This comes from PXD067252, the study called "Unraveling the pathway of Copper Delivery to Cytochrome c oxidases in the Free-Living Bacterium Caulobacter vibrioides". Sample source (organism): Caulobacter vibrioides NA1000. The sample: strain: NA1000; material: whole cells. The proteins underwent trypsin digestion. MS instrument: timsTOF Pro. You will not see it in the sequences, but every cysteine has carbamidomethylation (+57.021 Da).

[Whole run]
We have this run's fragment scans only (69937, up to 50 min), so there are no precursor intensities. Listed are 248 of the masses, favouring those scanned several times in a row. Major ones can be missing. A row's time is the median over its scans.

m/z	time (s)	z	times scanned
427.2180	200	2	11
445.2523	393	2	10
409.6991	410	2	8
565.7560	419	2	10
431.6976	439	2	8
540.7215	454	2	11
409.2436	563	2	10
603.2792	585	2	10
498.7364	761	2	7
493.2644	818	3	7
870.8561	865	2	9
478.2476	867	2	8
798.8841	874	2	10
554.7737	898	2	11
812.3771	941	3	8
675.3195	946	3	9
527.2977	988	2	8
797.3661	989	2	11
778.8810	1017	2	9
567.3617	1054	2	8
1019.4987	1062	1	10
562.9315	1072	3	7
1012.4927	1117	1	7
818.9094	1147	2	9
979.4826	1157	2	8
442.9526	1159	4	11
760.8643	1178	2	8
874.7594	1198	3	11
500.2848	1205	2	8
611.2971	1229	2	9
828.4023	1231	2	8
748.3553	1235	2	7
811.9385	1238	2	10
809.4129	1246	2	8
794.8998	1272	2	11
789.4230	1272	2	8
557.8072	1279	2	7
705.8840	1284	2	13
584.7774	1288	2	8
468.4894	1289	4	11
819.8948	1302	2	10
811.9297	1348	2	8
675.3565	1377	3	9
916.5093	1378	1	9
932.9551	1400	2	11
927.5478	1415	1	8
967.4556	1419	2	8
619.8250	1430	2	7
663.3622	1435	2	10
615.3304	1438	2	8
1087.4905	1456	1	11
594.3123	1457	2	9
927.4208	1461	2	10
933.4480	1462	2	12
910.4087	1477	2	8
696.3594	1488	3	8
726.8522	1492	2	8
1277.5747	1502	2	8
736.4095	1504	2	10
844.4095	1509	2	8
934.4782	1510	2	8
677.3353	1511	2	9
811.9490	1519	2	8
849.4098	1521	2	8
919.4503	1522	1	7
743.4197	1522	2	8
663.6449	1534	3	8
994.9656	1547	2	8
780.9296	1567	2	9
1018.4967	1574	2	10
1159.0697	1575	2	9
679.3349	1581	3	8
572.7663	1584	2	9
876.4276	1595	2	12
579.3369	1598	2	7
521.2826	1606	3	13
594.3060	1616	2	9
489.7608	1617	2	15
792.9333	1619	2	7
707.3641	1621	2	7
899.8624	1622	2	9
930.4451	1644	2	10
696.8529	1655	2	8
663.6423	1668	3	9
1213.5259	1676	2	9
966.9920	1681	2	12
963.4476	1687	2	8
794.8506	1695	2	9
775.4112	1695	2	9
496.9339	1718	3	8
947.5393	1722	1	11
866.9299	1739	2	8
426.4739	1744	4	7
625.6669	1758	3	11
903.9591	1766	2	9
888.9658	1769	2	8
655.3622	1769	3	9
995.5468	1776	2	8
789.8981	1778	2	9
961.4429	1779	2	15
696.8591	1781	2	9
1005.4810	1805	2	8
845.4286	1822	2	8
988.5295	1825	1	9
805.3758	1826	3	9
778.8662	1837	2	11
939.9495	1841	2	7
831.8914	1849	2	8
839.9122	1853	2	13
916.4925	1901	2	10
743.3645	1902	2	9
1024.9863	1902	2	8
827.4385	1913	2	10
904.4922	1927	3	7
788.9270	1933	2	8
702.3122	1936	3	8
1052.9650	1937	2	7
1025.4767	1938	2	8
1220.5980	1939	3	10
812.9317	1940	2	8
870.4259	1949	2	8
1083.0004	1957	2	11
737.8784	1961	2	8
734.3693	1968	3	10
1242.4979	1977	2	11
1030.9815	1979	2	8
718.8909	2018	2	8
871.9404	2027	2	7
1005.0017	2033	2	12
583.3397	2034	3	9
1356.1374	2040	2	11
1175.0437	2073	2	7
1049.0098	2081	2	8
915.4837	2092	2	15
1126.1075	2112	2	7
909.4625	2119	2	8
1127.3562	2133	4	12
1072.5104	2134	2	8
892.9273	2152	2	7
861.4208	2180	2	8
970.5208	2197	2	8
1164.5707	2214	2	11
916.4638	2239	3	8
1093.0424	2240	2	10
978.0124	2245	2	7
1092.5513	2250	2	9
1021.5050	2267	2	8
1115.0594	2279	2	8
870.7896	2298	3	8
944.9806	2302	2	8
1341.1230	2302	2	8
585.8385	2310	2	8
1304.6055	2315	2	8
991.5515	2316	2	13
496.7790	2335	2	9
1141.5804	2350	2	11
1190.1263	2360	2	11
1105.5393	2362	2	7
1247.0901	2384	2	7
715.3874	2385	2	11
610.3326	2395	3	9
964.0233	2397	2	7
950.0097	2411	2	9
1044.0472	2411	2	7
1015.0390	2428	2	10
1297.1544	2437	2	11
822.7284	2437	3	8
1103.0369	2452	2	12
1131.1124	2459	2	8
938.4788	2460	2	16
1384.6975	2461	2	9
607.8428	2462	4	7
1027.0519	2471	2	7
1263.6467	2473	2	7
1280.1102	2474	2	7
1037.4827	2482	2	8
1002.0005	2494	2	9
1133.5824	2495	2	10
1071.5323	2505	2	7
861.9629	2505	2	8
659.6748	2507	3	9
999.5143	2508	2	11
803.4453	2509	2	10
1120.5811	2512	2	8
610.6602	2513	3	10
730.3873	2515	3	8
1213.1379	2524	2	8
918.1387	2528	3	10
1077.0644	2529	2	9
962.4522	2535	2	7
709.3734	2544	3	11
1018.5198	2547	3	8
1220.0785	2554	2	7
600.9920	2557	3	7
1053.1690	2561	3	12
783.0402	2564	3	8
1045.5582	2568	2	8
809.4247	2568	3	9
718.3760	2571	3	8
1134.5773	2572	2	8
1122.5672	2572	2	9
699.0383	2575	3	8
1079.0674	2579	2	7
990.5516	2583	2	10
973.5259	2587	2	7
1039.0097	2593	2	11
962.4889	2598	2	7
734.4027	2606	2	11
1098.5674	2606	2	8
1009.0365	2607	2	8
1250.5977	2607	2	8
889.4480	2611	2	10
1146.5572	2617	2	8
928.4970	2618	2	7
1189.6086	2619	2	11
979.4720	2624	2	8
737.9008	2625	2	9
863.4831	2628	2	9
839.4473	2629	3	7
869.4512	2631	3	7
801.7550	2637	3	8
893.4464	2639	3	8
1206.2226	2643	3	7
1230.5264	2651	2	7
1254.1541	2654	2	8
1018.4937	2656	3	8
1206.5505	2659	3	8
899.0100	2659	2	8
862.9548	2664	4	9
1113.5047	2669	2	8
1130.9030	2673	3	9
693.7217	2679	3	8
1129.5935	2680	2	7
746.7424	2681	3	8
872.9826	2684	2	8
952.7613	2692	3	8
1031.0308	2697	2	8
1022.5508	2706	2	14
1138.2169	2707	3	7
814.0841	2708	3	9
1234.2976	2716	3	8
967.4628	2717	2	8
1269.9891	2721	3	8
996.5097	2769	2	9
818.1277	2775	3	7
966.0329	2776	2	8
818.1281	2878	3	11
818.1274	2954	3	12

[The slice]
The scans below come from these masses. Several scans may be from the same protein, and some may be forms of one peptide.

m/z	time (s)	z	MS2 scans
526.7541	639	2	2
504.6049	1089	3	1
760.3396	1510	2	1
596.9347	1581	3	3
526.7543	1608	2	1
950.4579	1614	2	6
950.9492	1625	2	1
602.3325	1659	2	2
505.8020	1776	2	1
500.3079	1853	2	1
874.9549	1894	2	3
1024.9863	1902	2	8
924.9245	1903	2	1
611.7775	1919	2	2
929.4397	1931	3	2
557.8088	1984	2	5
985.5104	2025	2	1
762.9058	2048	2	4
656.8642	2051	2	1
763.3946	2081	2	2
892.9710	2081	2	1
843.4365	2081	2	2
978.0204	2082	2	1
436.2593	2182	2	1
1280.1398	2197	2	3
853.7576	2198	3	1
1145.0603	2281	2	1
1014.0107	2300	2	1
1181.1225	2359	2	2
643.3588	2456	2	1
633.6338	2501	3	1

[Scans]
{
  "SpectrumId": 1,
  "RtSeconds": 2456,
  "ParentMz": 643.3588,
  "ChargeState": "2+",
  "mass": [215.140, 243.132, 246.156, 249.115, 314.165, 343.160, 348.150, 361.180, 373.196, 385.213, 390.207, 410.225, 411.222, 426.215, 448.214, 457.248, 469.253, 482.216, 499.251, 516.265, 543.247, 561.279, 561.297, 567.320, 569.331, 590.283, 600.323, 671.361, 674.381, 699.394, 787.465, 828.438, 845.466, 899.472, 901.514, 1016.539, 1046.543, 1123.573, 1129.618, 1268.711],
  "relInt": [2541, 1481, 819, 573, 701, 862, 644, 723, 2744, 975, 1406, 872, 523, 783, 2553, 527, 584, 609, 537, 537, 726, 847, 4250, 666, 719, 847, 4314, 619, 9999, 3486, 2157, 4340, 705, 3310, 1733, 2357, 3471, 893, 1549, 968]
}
Call: GVLDNILISDAR
Match confidence: secure, 99%
Assigned peaks: y2 246.156 | internal-LDN 343.160 | y3 361.180 | b4 385.213 | y4 448.214 | b5 499.251 | y5 561.297 | y6 674.381 | y7 787.465 | y8 901.514 | y9 1016.539 | y10 1129.618

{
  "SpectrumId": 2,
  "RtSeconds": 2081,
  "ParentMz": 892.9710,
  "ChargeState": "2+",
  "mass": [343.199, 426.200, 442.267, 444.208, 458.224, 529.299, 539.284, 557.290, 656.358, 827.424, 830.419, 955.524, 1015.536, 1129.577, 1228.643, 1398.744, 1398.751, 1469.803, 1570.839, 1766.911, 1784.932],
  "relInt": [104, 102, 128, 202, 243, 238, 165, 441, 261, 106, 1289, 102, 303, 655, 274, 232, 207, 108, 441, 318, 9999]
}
Call: VDTAGIVNGKPGEIVCR
Match confidence: secure, 99%
Assigned peaks: internal-TAGI 343.199 | b5-18 426.200 | b5 444.208 | a6 529.299 | b6-18 539.284 | b6 557.290 | b7 656.358 | b9 827.424 | y7 830.419 | b10 955.524 | y9 1015.536 | y10 1129.577 | y11 1228.643 | y13 1398.751 | y14 1469.803 | y15 1570.839 | parent 1784.932

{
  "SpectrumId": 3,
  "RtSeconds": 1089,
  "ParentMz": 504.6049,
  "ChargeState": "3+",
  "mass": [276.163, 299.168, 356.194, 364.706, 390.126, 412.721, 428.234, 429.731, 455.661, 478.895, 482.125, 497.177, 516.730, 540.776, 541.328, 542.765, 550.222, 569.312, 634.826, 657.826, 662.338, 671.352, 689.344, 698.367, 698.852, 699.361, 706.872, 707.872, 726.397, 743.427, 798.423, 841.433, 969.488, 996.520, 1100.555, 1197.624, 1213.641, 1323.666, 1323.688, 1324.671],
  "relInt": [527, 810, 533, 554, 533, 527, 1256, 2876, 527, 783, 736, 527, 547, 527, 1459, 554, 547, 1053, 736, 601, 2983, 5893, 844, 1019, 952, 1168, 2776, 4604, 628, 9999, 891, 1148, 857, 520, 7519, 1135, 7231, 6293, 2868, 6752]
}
Call: VAQINQDGQLNRR
Match confidence: secure, 99%
Assigned peaks: b3 299.168 | internal-QIN 356.194 | y3-17 428.234 | y7^2 429.731 | y11^2 671.352 | y12^2 706.872 | y6-17 726.397 | y6 743.427 | y7-17 841.433 | y8-17 969.488 | y9 1100.555 | y10 1213.641 | y11-18 1323.688 | y11-17 1324.671

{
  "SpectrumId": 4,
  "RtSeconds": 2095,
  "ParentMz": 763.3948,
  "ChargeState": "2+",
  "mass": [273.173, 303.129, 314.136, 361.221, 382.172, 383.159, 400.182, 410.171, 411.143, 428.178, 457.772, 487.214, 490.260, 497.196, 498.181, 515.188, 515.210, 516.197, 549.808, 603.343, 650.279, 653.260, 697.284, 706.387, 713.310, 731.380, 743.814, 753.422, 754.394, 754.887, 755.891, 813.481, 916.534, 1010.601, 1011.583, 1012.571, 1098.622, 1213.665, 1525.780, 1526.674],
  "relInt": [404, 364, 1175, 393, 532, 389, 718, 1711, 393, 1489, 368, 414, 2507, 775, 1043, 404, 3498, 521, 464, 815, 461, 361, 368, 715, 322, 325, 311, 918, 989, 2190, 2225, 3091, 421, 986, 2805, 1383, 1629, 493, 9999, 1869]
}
Call: DPTNSPTPLIQ[+0.9840]VSR
Match confidence: secure, 99%
Assigned peaks: internal-TNS 303.129 | b3 314.136 | y3 361.221 | a4 400.182 | b4-18 410.171 | b4-17 411.143 | b4 428.178 | y8^2 457.772 | a5 487.214 | y4 490.260 | b5-18 497.196 | b5-17 498.181 | b5 515.210 | y10^2 549.808 | y5 603.343 | b7 713.310 | parent-18^2 754.394 | parent-17^2 754.887 | y7 813.481 | y9 1011.583 | y10 1098.622 | parent 1525.780

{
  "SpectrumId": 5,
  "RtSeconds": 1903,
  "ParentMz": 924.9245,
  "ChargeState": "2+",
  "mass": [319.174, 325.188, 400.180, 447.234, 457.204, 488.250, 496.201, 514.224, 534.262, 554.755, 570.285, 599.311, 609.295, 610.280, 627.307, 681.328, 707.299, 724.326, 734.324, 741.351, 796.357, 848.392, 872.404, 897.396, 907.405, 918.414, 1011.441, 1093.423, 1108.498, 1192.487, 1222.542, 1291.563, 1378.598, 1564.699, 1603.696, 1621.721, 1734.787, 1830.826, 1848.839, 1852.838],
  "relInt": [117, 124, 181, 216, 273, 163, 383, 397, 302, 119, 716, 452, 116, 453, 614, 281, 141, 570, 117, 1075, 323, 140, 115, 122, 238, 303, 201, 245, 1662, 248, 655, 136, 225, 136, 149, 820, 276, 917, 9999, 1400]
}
Call: NIGGDGLNPNTDFSQGSR
Match confidence: secure, 99%
Assigned peaks: y3 319.174 | internal-LNP 325.188 | internal-DGLN 400.180 | y4 447.234 | b5 457.204 | b6 514.224 | y5 534.262 | y10^2 554.755 | a7 599.311 | b7-18 609.295 | b7-17 610.280 | b7 627.307 | y6 681.328 | b8-17 724.326 | b8 741.351 | y7 796.357 | y8 897.396 | y9 1011.441 | y10 1108.498 | y11 1222.542 | y15 1564.699 | y16-18 1603.696 | y16 1621.721 | y17 1734.787 | parent 1848.839

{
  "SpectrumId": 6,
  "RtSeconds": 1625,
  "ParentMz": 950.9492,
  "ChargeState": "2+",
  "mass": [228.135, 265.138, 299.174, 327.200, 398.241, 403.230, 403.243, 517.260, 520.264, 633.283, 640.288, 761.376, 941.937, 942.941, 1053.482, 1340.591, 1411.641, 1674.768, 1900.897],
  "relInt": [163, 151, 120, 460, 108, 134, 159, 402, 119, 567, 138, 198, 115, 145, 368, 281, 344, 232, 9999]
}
Call: LNVYASAEYEKN[+0.9840]DEVR
Match confidence: probable, 95%
Assigned peaks: b2 228.135 | b3 327.200 | y3 403.230 | y5 633.283 | y6 761.376 | parent-18^2 941.937 | y8 1053.482 | y11 1340.591 | y12 1411.641 | parent 1900.897

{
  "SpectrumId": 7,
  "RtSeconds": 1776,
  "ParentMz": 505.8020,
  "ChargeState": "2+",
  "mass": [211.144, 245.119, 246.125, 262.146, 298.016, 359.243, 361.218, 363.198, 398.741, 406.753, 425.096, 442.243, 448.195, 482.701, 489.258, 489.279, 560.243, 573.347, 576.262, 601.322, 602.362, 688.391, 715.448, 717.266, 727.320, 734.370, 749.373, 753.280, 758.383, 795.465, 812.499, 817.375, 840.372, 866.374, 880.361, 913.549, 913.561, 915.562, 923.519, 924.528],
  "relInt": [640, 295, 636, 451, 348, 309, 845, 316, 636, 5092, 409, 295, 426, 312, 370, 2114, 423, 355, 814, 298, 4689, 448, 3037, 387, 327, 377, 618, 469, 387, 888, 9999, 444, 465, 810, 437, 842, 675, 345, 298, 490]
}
Call: PTPLIQVSR
Match confidence: secure, 99%
Assigned peaks: internal-PL 211.144 | y2 262.146 | y3 361.218 | y7^2 406.753 | y4 489.279 | y5 602.362 | y6 715.448 | y7-17 795.465 | y7 812.499 | y8 913.549

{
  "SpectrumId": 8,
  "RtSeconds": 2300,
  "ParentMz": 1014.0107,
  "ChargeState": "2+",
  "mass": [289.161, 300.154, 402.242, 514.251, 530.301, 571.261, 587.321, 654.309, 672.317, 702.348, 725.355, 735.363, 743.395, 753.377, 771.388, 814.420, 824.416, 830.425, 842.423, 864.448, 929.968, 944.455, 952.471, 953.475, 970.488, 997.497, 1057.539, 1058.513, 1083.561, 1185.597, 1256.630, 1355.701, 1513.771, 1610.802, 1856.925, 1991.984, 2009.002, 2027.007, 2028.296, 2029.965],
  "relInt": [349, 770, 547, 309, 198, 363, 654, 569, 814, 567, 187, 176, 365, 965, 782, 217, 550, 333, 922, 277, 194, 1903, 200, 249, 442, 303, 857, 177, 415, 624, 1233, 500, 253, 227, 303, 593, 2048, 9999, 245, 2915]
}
Call: GLEVDGTVAQINQDGQLNR
Match confidence: secure, 99%
Assigned peaks: y2 289.161 | b3 300.154 | y3 402.242 | b5 514.251 | y4 530.301 | b6 571.261 | y5 587.321 | b7-18 654.309 | b7 672.317 | y6 702.348 | a8 743.395 | b8-18 753.377 | b8 771.388 | b9-18 824.416 | y7 830.425 | b9 842.423 | y16^2 864.448 | y8 944.455 | b10-18 952.471 | b10-17 953.475 | b10 970.488 | y9 1057.539 | b11 1083.561 | y10 1185.597 | y11 1256.630 | y12 1355.701 | y14 1513.771 | y15-18 1610.802 | y17 1856.925 | parent 2027.007

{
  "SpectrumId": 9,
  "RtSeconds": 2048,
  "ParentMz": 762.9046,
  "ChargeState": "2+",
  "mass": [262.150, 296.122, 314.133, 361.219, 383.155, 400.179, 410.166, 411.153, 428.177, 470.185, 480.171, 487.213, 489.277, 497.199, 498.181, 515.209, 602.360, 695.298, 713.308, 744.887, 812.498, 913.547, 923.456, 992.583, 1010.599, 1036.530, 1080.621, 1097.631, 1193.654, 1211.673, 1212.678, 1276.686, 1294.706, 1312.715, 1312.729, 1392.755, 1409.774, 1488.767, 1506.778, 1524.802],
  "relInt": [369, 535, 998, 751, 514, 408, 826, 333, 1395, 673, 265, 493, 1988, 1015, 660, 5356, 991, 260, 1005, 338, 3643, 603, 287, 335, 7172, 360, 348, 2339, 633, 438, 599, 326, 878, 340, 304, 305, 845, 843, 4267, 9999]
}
Against scan 4, the neutral mass is about 0.98 Da lighter. Shared peaks include scan 4's b3, b4, b5, b7 and y3. Moved by the same mass: scan 4's y4 to 489.277, y5 to 602.360, y7 to 812.498, y9 to 1010.599, y10 to 1097.631.
Call: DPTNSPTPLIQVSR
Match confidence: secure, 99%
Assigned peaks: y2 262.150 | b3-18 296.122 | b3 314.133 | y3 361.219 | a4 400.179 | b4-18 410.166 | b4-17 411.153 | b4 428.177 | a5 487.213 | y4 489.277 | b5-18 497.199 | b5-17 498.181 | b5 515.209 | y5 602.360 | b7-18 695.298 | b7 713.308 | y7 812.498 | y8 913.547 | y9-18 992.583 | y9 1010.599 | b10 1036.530 | y10 1097.631 | y11-18 1193.654 | y11 1211.673 | y11 isotope 1212.678 | y12-18 1294.706 | y12 1312.715 | y13-17 1392.755 | y13 1409.774 | parent 1524.802

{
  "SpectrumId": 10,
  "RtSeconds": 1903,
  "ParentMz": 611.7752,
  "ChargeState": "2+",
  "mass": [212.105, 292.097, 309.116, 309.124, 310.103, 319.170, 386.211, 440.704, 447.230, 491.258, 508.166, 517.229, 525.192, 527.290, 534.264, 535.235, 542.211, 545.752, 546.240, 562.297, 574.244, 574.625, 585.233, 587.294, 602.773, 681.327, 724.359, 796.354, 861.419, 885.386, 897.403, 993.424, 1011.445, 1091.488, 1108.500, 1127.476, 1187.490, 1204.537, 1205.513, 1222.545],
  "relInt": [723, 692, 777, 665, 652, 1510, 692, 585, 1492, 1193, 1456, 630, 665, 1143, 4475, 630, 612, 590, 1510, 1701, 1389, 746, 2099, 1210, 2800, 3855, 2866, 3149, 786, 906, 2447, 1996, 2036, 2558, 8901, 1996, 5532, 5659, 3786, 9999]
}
Against scan 5, this peptide measures about 626.30 Da lighter. Recurring here: scan 5's y3, y4, y5, y6, y7, y8, y9 and y10.
Call: NPNTDFSQGSR
Match confidence: secure, 99%
Assigned peaks: b2 212.105 | b3-17 309.116 | y3 319.170 | y4 447.230 | y5-17 517.229 | b5-17 525.192 | y5 534.264 | b5 542.211 | y10-18^2 545.752 | y10-17^2 546.240 | parent-18^2 602.773 | y6 681.327 | y7 796.354 | y8 897.403 | y9-18 993.424 | y9 1011.445 | y10 1108.500 | parent 1222.545

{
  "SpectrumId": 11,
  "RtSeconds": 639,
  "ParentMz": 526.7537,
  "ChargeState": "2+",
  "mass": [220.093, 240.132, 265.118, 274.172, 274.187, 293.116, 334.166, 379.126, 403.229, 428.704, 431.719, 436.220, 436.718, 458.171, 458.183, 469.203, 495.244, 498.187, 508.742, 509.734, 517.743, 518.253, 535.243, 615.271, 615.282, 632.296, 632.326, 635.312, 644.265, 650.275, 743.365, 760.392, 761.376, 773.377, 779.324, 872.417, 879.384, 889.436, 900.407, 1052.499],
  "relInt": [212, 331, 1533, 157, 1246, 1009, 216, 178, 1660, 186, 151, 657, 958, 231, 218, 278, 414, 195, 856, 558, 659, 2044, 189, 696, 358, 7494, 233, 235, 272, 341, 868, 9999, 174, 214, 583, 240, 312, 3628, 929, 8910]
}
Call: YEKNDEVR
Match confidence: secure, 99%
Assigned peaks: a2 265.118 | y2 274.187 | b2 293.116 | y3 403.229 | y7-18^2 436.220 | internal-NDEV 458.183 | parent-18^2 517.743 | y4 518.253 | b4 535.243 | y5-17 615.271 | y5 632.296 | b5 650.275 | y6-17 743.365 | y6 760.392 | b6 779.324 | y7-17 872.417 | y7 889.436 | parent 1052.499

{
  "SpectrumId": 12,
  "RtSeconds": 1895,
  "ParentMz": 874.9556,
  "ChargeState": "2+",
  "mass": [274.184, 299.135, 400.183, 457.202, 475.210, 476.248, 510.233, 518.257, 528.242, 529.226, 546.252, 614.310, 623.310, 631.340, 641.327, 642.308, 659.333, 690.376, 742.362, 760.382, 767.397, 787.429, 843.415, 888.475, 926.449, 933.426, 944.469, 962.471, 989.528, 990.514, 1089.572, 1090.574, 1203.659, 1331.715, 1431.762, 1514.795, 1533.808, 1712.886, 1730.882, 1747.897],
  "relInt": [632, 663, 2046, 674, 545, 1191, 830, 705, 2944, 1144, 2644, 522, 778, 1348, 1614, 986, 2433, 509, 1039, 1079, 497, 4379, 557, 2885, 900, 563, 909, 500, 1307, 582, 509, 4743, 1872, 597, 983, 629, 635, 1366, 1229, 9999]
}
Call: NTTTGAITTTPTISDVR
Match confidence: secure, 99%
Assigned peaks: y2 274.184 | b3-18 299.135 | b4-18 400.183 | b5-18 457.202 | b5 475.210 | y4 476.248 | a6 518.257 | b6-18 528.242 | b6-17 529.226 | b6 546.252 | a7 631.340 | b7-18 641.327 | b7-17 642.308 | b7 659.333 | y6 690.376 | b8-18 742.362 | b8 760.382 | y15^2 767.397 | y7 787.429 | b9-18 843.415 | y8 888.475 | b10-18 944.469 | b10 962.471 | y9 989.528 | y10 1090.574 | y11 1203.659 | y13 1331.715 | y15 1533.808

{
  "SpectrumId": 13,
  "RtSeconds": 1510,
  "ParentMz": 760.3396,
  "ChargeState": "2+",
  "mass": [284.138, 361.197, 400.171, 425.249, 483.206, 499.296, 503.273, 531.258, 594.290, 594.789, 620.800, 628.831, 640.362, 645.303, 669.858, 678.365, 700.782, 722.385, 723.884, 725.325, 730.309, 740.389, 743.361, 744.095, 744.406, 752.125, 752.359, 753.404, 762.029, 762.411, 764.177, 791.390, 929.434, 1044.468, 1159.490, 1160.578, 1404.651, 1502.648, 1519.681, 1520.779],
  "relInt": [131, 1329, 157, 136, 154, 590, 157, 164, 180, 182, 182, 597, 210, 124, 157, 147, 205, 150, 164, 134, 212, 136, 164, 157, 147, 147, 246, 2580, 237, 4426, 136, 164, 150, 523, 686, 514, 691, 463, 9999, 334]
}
Call: N[+0.9840]DEVRDSQVDWR
Match confidence: secure, 99%
Assigned peaks: y2 361.197 | b7-18^2 400.171 | y8^2 531.258 | y10^2 645.303 | b6 730.309 | b9 1044.468 | b10 1159.490 | y9 1160.578 | y11 1404.651 | parent 1519.681

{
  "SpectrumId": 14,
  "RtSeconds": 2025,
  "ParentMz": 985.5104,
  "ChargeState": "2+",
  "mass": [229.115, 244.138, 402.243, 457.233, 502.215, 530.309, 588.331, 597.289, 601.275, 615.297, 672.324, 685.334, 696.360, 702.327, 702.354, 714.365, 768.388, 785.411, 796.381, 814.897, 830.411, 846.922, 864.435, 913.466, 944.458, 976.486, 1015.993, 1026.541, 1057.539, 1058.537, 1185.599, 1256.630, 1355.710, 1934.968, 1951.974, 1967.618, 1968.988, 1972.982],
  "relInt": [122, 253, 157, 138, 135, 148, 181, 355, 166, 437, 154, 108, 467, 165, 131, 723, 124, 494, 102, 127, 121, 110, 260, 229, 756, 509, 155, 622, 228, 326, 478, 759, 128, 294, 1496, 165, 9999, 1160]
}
Relative to scan 8, this peptide measures about 57.00 Da lighter. The peaks in common include that scan's y6, y7, y8, y9, y10, y11, y12 and y16^2. Shifted by that mass: that scan's b9 to 785.411 (b8 here), b11 to 1026.541 (b10 here).
Call: LEVDGTVAQINQDGQLNR
Match confidence: probable, 90%
Assigned peaks: y3 402.243 | b4 457.233 | y4 530.309 | b6-18 597.289 | b6 615.297 | y6-17 685.334 | b7-18 696.360 | y6 702.354 | b7 714.365 | b8 785.411 | y15^2 814.897 | y7 830.411 | y16^2 864.435 | b9 913.466 | y8 944.458 | parent-18^2 976.486 | b10 1026.541 | y9 1057.539 | y10 1185.599 | y11 1256.630 | y12 1355.710

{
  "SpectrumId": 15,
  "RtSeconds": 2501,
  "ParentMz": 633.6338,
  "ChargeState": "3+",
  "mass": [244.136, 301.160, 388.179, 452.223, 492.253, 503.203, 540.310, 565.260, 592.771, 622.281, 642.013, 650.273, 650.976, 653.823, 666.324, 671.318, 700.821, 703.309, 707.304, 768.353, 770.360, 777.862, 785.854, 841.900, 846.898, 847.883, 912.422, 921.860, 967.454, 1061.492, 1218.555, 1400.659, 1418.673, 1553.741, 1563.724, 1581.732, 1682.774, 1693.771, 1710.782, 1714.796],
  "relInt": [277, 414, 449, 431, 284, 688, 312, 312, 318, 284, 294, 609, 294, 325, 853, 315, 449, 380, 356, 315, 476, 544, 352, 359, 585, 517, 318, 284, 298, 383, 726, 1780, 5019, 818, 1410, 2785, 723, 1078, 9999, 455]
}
Call: GSKDDFGFIHNLSYELG
Match confidence: secure, 99%
Assigned peaks: b4 388.179 | internal-HNLS 452.223 | b5 503.203 | a6 622.281 | b6 650.273 | b12^2 666.324 | b7 707.304 | b15-18^2 846.898 | b16^2 912.422 | b9 967.454 | b11 1218.555 | b13-18 1400.659 | b13 1418.673 | a14 1553.741 | b14-18 1563.724 | b14 1581.732 | a15 1682.774 | b15-17 1693.771 | b15 1710.782

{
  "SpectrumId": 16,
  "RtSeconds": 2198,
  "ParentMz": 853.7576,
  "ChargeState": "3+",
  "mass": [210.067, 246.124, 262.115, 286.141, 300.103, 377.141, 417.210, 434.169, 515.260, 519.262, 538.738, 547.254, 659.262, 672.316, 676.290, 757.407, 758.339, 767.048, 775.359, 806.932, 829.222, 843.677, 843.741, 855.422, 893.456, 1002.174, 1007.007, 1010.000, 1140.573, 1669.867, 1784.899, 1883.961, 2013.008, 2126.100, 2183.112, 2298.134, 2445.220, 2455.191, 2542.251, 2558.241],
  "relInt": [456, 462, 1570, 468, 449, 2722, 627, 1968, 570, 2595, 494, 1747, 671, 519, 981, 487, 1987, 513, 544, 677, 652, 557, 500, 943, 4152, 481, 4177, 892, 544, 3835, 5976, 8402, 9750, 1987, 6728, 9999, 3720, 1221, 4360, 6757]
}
Call: NFDGLEVDGTVAQINQDGQLNRR
Match confidence: probable, 90%
Assigned peaks: b2 262.115 | internal-DGL 286.141 | b3 377.141 | b4 434.169 | b5 547.254 | b6-17 659.262 | b6 676.290 | b7-17 758.339 | b7 775.359 | y14^2 806.932 | y18^2 1007.007 | y21-18^2 1140.573 | y15 1669.867 | y16 1784.899 | y17 1883.961 | y18 2013.008 | y19 2126.100 | y20 2183.112 | y21 2298.134 | y22 2445.220

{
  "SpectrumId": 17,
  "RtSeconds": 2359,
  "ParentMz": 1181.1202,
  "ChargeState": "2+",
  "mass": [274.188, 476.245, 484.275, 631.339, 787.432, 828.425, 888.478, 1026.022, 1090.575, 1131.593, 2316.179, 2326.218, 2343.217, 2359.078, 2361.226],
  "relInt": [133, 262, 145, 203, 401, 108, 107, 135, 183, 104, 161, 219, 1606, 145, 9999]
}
Call: TPITAFNT[-18.0106]TTGAITTTPTISDVR
Match confidence: outside chance, 15%
Runners-up: TPITAFNTTT[-18.0106]GAITTTPTISDVR [outside chance, 10%]; TPITAFNTT[-18.0106]TGAITTTPTISDVR [outside chance, 10%]; anything else [favoured, 65%]
The doubt is over which residue is modified.
Assigned peaks, taking the likeliest candidate: y2 274.188 | y4 476.245 | b5 484.275 | b6 631.339 | y7 787.432 | b8 828.425 | y8 888.478 | y10 1090.575 | parent 2361.226

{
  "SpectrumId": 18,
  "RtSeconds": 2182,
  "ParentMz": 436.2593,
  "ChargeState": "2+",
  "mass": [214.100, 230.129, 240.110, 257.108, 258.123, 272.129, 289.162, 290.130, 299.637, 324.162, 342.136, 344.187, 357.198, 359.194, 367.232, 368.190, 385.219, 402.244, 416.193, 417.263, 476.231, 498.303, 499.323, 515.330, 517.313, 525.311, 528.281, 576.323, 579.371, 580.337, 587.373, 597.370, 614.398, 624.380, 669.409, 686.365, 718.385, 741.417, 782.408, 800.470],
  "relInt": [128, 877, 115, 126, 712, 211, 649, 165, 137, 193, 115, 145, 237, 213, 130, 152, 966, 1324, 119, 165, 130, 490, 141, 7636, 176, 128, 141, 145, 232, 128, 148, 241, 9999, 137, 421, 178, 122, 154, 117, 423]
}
Call: AWVLLNR
Match confidence: secure, 99%
Assigned peaks: a2 230.129 | b2-18 240.110 | b2 258.123 | y2 289.162 | b3 357.198 | y3-17 385.219 | y3 402.244 | y4-17 498.303 | y4 515.330 | y5-17 597.370 | y5 614.398 | y6 800.470

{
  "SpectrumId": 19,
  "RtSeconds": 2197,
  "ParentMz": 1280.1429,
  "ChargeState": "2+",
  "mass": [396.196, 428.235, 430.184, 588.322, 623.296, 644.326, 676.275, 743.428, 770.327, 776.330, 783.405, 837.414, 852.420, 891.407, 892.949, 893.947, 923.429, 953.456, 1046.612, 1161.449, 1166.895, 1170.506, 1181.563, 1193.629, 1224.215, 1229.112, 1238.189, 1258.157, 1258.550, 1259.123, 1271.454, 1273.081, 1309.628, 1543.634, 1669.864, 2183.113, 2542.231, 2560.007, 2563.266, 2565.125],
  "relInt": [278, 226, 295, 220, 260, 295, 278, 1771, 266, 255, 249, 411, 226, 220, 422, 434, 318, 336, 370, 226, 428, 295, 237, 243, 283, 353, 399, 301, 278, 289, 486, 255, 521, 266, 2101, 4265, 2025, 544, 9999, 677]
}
Call: NFDGLEVDGTVAQINQDGQLNRR
Match confidence: uncertain, 60%
Runners-up: anything else [uncertain, 40%]
Assigned peaks: y3-17 428.235 | y6 743.428 | y16^2 892.949 | y15 1669.864 | y20 2183.113

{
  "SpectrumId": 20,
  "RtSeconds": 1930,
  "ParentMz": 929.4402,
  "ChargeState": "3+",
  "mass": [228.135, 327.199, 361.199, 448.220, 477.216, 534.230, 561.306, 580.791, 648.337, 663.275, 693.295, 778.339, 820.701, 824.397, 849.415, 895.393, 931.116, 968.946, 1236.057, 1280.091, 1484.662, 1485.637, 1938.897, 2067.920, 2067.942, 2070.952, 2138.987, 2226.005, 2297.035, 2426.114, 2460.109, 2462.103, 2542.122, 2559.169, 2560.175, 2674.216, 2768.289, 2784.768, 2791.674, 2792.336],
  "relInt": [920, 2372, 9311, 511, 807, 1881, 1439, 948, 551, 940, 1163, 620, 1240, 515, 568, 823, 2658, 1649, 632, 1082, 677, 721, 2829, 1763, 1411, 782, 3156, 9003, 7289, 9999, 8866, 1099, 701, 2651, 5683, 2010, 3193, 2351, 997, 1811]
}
Compared with scan 6, this peptide measures about 885.41 Da heavier. Shared peaks include scan 6's b2 and b3. Shifted by that mass: scan 6's y8 to 1938.897 (y15 here), y11 to 2226.005 (y18 here), y12 to 2297.035 (y19 here).
Call: LNVYASAEYEKNDEVRDSQVDWR
Match confidence: probable, 90%
Assigned peaks: b2 228.135 | b3 327.199 | y2 361.199 | internal-NVYA 448.220 | b5 561.306 | y9^2 580.791 | b6 648.337 | y21^2 1280.091 | y15 1938.897 | y16 2067.942 | y17 2138.987 | y18 2226.005 | y19 2297.035 | b21 2426.114 | y20 2460.109 | y21 2559.169 | y21 isotope 2560.175

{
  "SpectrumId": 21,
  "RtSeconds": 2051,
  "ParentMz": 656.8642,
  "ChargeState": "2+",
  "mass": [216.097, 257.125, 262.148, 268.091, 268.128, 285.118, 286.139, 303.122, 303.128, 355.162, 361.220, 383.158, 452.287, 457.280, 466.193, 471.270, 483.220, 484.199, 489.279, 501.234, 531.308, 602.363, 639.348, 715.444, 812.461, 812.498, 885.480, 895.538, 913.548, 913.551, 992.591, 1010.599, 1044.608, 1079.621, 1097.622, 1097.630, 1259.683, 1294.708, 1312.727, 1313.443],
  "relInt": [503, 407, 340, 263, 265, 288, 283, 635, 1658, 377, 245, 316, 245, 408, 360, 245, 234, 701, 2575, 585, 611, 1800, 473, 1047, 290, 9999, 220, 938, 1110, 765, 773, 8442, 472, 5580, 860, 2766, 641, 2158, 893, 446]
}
Against scan 9, the neutral mass is about 212.08 Da lighter. Recurring here: scan 9's y2, y3, y4, y5, y7, y8, y9 and y10. Shifted by that mass: scan 9's b4 to 216.097 (b2 here), b5 to 303.128 (b3 here), b7 to 501.234 (b5 here).
Call: TNSPTPLIQVSR
Match confidence: secure, 99%
Assigned peaks: b2 216.097 | y2 262.148 | internal-SPT-18 268.128 | b3-18 285.118 | internal-SPT 286.139 | b3 303.128 | y3 361.220 | b4-17 383.158 | internal-PLIQ 452.287 | y8^2 457.280 | y4-18 471.270 | b5-18 483.220 | b5-17 484.199 | y4 489.279 | b5 501.234 | y5 602.363 | y6 715.444 | y7 812.498 | y8-18 895.538 | y8 913.548 | y9-18 992.591 | y9 1010.599 | y10-18 1079.621 | y10 1097.630 | parent 1312.727

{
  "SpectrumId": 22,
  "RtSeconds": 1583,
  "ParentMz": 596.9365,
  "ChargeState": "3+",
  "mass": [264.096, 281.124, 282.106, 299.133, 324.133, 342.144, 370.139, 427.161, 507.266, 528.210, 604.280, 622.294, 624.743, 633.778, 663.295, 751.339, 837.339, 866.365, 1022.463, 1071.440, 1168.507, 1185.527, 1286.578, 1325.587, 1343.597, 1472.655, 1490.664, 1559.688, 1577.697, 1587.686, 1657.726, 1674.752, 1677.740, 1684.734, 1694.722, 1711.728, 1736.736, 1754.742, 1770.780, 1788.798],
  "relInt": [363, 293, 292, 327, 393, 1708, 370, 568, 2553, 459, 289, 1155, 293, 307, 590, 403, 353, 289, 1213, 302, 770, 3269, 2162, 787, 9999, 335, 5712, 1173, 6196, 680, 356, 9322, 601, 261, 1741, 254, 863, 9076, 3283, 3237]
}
Call: NPSFGTYRDEN[+0.9840]GFQR
Match confidence: secure, 99%
Assigned peaks: b3-18 281.124 | b3-17 282.106 | b3 299.133 | y4 507.266 | y5 622.294 | y11-18^2 663.295 | y6 751.339 | y7 866.365 | y8 1022.463 | y9-17 1168.507 | y9 1185.527 | y10 1286.578 | y11-18 1325.587 | y11 1343.597 | y12-18 1472.655 | y12 1490.664 | y13-18 1559.688 | y13 1577.697 | y14-17 1657.726 | y14 1674.752 | parent 1788.798

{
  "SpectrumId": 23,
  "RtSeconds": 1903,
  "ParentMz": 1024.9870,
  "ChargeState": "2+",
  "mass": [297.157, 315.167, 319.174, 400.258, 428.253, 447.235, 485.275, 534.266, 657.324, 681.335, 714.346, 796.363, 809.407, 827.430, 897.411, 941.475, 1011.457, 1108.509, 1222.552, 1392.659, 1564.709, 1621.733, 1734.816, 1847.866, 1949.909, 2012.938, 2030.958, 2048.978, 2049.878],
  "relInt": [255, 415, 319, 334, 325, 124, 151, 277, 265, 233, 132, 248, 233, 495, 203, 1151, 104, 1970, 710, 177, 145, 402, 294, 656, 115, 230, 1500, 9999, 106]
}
Compared with scan 5, the neutral mass is about 200.13 Da heavier. The peaks in common include that scan's y7, y8, y9, y10, y11, y15, y16 and y17. Shifted by that mass: scan 5's b5 to 657.324 (b7 here), b6 to 714.346 (b8 here), b7 to 827.430 (b9 here), b8 to 941.475 (b10 here).
Call: VTNIGGDGLNPNTDFSQGSR
Match confidence: secure, 99%
Assigned peaks: b3-18 297.157 | b3 315.167 | y3 319.174 | a4 400.258 | b4 428.253 | y4 447.235 | b5 485.275 | y5 534.266 | b7 657.324 | y6 681.335 | b8 714.346 | y7 796.363 | b9 827.430 | y8 897.411 | b10 941.475 | y9 1011.457 | y10 1108.509 | y11 1222.552 | y13 1392.659 | y15 1564.709 | y16 1621.733 | y17 1734.816 | y19 1949.909 | parent 2048.978

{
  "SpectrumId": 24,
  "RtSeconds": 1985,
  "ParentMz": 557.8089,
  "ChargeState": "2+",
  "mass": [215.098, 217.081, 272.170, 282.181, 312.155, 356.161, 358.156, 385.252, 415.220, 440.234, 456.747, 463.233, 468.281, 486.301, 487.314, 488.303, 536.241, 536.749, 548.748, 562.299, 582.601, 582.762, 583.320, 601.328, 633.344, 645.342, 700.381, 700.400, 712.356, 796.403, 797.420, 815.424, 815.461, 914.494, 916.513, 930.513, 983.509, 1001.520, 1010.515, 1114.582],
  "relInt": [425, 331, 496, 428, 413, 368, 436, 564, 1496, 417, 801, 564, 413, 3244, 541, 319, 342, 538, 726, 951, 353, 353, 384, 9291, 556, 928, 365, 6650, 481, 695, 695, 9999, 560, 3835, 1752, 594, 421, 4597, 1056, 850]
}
Call: LSVDVDTIPR
Match confidence: secure, 99%
Assigned peaks: internal-DT 217.081 | y2 272.170 | b3-18 282.181 | y3 385.252 | b4 415.220 | y4 486.301 | y5-18 583.320 | y5 601.328 | y6 700.400 | b7-18 712.356 | y7-18 797.420 | y7 815.424 | y8 914.494 | y9-18 983.509 | y9 1001.520

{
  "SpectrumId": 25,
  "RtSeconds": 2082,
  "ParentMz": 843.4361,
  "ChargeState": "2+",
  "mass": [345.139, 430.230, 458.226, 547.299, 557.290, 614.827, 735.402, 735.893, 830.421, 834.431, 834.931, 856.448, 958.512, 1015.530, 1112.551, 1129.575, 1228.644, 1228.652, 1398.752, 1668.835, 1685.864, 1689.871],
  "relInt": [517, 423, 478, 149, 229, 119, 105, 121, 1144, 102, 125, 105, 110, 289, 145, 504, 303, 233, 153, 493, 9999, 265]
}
Relative to scan 2, the neutral mass is about 99.07 Da lighter. The peaks in common include that scan's y7, y9, y10, y11 and y13. Shifted by that mass: that scan's b5 to 345.139 (b4 here), b6 to 458.226 (b5 here), b7 to 557.290 (b6 here), b10 to 856.448 (b9 here).
Call: DTAGIVNGKPGEIVCR
Match confidence: secure, 99%
Assigned peaks: b4 345.139 | a5 430.230 | b5 458.226 | y4 547.299 | b6 557.290 | y11^2 614.827 | y14^2 735.402 | y7 830.421 | parent-18^2 834.431 | parent-17^2 834.931 | b9 856.448 | y8 958.512 | y9 1015.530 | y10-17 1112.551 | y10 1129.575 | y11 1228.644 | y13 1398.752 | parent 1685.864

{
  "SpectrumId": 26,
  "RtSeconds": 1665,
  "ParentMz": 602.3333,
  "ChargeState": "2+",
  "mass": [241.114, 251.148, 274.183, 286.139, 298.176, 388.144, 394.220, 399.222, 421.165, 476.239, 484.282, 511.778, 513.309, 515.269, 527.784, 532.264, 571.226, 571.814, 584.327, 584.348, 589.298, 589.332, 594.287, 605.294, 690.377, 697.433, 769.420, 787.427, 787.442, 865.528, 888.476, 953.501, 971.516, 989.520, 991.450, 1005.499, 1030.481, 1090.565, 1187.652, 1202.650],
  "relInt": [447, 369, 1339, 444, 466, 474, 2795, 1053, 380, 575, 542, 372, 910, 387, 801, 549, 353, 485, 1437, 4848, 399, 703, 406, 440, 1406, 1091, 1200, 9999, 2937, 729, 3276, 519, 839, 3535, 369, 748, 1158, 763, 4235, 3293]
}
Compared with scan 12, this peptide measures about 545.24 Da lighter. Shared peaks include that scan's y2, y4, y6, y7, y8, y9 and y10.
Call: ITTTPTISDVR
Match confidence: secure, 99%
Assigned peaks: y2 274.183 | b3-18 298.176 | y7^2 394.220 | b4-18 399.222 | y4 476.239 | y5 589.332 | y6 690.377 | y7-18 769.420 | y7 787.427 | y8 888.476 | y9-18 971.516 | y9 989.520 | y10 1090.565

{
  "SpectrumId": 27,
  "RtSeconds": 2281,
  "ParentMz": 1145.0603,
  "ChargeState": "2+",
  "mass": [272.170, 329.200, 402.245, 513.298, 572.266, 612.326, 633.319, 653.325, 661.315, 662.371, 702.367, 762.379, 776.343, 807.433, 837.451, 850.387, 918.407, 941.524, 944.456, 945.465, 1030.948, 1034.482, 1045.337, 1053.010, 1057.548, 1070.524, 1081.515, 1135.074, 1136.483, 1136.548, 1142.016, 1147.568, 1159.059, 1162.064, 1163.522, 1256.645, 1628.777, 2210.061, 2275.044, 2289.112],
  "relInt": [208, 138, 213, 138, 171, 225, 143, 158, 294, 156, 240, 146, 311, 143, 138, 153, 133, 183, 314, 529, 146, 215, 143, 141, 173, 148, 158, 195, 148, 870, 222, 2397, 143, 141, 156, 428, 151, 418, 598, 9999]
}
Relative to scan 8, the neutral mass is about 262.10 Da heavier. Recurring here: scan 8's y3, y8, y9 and y11. Moved by the same mass: that scan's b5 to 776.343 (b7 here).
Call: FDGLEVDGTVAQINQDGQLNR
Match confidence: probable, 85%
Runners-up: anything else [outside chance, 15%]
Assigned peaks: y3 402.245 | a6 633.319 | b6 661.315 | b7 776.343 | y8 944.456 | y9 1057.548 | parent-17^2 1136.548 | y11 1256.645 | y15 1628.777 | parent 2289.112

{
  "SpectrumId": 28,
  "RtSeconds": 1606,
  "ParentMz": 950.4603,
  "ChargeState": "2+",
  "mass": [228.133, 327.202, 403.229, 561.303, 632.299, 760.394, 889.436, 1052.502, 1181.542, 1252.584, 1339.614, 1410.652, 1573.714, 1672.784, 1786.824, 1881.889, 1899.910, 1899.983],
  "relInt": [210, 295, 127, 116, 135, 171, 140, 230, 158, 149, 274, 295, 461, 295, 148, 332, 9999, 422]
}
Relative to scan 6, the neutral mass is about 0.98 Da lighter. Recurring here: that scan's b2, b3 and y3. Shifted by that mass: that scan's y5 to 632.299, y6 to 760.394, y8 to 1052.502, y11 to 1339.614, y12 to 1410.652.
Call: LNVYASAEYEKNDEVR
Match confidence: secure, 99%
Assigned peaks: b2 228.133 | b3 327.202 | y3 403.229 | b5 561.303 | y5 632.299 | y6 760.394 | y7 889.436 | y8 1052.502 | y9 1181.542 | y10 1252.584 | y11 1339.614 | y12 1410.652 | y13 1573.714 | y14 1672.784 | y15 1786.824 | parent 1899.910

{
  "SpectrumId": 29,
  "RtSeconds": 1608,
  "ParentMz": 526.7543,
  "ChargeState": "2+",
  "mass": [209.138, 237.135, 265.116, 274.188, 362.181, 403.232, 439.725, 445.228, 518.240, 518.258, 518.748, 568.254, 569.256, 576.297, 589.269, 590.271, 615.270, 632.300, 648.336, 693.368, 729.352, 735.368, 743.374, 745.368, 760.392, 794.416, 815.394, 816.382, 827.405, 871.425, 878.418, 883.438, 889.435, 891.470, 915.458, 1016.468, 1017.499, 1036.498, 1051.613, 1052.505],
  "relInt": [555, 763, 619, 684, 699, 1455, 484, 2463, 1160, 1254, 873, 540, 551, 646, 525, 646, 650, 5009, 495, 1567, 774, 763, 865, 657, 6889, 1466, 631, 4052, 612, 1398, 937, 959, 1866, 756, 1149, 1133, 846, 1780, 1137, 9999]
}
Same precursor as scan 11, but 16 min later. The peaks in common include scan 11's y2, y3, y4, y5, y6 and y7.
Call: YEKNDEVR
Match confidence: secure, 99%
Assigned peaks: a2 265.116 | y2 274.188 | y3 403.232 | y7^2 445.228 | parent-17^2 518.240 | y4 518.258 | y5-17 615.270 | y5 632.300 | y6-17 743.374 | y6 760.392 | y7-18 871.425 | y7 889.435 | parent 1052.505

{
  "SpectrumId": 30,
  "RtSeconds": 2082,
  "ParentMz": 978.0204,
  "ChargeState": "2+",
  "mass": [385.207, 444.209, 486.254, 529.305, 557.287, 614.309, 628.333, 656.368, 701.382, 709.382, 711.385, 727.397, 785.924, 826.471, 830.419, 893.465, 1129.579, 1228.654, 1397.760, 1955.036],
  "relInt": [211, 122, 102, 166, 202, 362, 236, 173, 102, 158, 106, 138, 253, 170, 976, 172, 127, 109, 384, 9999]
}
Against scan 2, this peptide measures about 170.10 Da heavier. The peaks in common include scan 2's y7, y10 and y11. Moved by the same mass: scan 2's b5 to 614.309 (b7 here), b6 to 727.397 (b8 here), b7 to 826.471 (b9 here).
Call: AVVDTAGIVNGKPGEIVCR
Match confidence: probable, 90%
Assigned peaks: b4 385.207 | b5 486.254 | b6 557.287 | b7 614.309 | b8-18 709.382 | b8 727.397 | y15^2 785.924 | b9 826.471 | y7 830.419 | y10 1129.579 | y11 1228.654 | parent 1955.036

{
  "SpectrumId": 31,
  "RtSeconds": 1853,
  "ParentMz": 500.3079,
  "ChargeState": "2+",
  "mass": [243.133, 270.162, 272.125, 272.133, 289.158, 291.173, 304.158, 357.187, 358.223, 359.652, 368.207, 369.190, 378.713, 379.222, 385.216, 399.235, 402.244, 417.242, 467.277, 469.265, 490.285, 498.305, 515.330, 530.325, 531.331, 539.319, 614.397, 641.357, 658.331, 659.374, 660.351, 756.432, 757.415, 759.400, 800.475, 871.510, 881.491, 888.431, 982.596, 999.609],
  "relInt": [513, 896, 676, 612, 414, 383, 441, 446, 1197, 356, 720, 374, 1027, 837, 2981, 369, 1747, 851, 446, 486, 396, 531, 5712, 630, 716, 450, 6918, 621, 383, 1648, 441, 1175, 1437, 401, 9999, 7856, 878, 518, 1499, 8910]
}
Compared with scan 18, the neutral mass is about 128.10 Da heavier. Shared peaks include that scan's y2, y3, y4, y5 and y6.
Call: KAWVLLNR
Match confidence: secure, 99%
Assigned peaks: y2-17 272.133 | y2 289.158 | b5-17^2 291.173 | a3 358.223 | b3-18 368.207 | b3-17 369.190 | y3-17 385.216 | internal-WVL 399.235 | y3 402.244 | b4-18 467.277 | y4-17 498.305 | y4 515.330 | y5 614.397 | y6 800.475 | y7 871.510 | parent 999.609

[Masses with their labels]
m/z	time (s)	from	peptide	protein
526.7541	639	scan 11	YEKNDEVR	chvT
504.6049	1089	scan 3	VAQINQDGQLNRR	chvT
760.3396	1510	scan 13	N[+0.9840]DEVRDSQVDWR	chvT
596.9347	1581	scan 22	NPSFGTYRDEN[+0.9840]GFQR	chvT
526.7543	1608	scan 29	YEKNDEVR	chvT
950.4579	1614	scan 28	LNVYASAEYEKNDEVR	chvT
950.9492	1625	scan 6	LNVYASAEYEKN[+0.9840]DEVR	chvT
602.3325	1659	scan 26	ITTTPTISDVR	chvT
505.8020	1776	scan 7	PTPLIQVSR	chvT
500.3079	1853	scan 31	KAWVLLNR	chvT
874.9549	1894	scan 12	NTTTGAITTTPTISDVR	chvT
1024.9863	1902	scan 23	VTNIGGDGLNPNTDFSQGSR	chvT
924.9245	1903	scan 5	NIGGDGLNPNTDFSQGSR	chvT
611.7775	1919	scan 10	NPNTDFSQGSR	chvT
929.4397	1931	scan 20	LNVYASAEYEKNDEVRDSQVDWR	chvT
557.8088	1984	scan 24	LSVDVDTIPR	chvT
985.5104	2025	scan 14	LEVDGTVAQINQDGQLNR	chvT
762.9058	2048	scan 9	DPTNSPTPLIQVSR	chvT
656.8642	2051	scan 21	TNSPTPLIQVSR	chvT
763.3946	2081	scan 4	DPTNSPTPLIQ[+0.9840]VSR	chvT
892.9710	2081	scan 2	VDTAGIVNGKPGEIVCR	chvT
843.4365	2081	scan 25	DTAGIVNGKPGEIVCR	chvT
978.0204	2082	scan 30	AVVDTAGIVNGKPGEIVCR	chvT
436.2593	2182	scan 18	AWVLLNR	chvT
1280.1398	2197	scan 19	NFDGLEVDGTVAQINQDGQLNRR (uncertain)	chvT, if the peptide is right
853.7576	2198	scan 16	NFDGLEVDGTVAQINQDGQLNRR	chvT
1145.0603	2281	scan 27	FDGLEVDGTVAQINQDGQLNR	chvT
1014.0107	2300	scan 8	GLEVDGTVAQINQDGQLNR	chvT
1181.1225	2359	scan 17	TPITAFNT[-18.0106]TTGAITTTPTISDVR (only a guess)	chvT, if the peptide is right
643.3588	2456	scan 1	GVLDNILISDAR	chvT
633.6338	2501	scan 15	GSKDDFGFIHNLSYELG	chvT

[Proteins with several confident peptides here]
- Scans 1, 2, 3, 4, 5, 6, 7, 8, 9, 10, 11, 12, 13, 14, 15, 16, 18, 20, 21, 22, 23, 24, 25, 26, 27, 28, 29, 30 and 31: 26 peptides of TonB-dependent outer membrane receptor ChvT (chvT, A0A0H3CCA6). These scans cover residues 54-67, 137-146, 179-201, 215-237, 239-246, 257-268, 330-364, 457-473, 500-516 and 542-560 of its 1093 residues. Scans 17 and 19 may belong here too.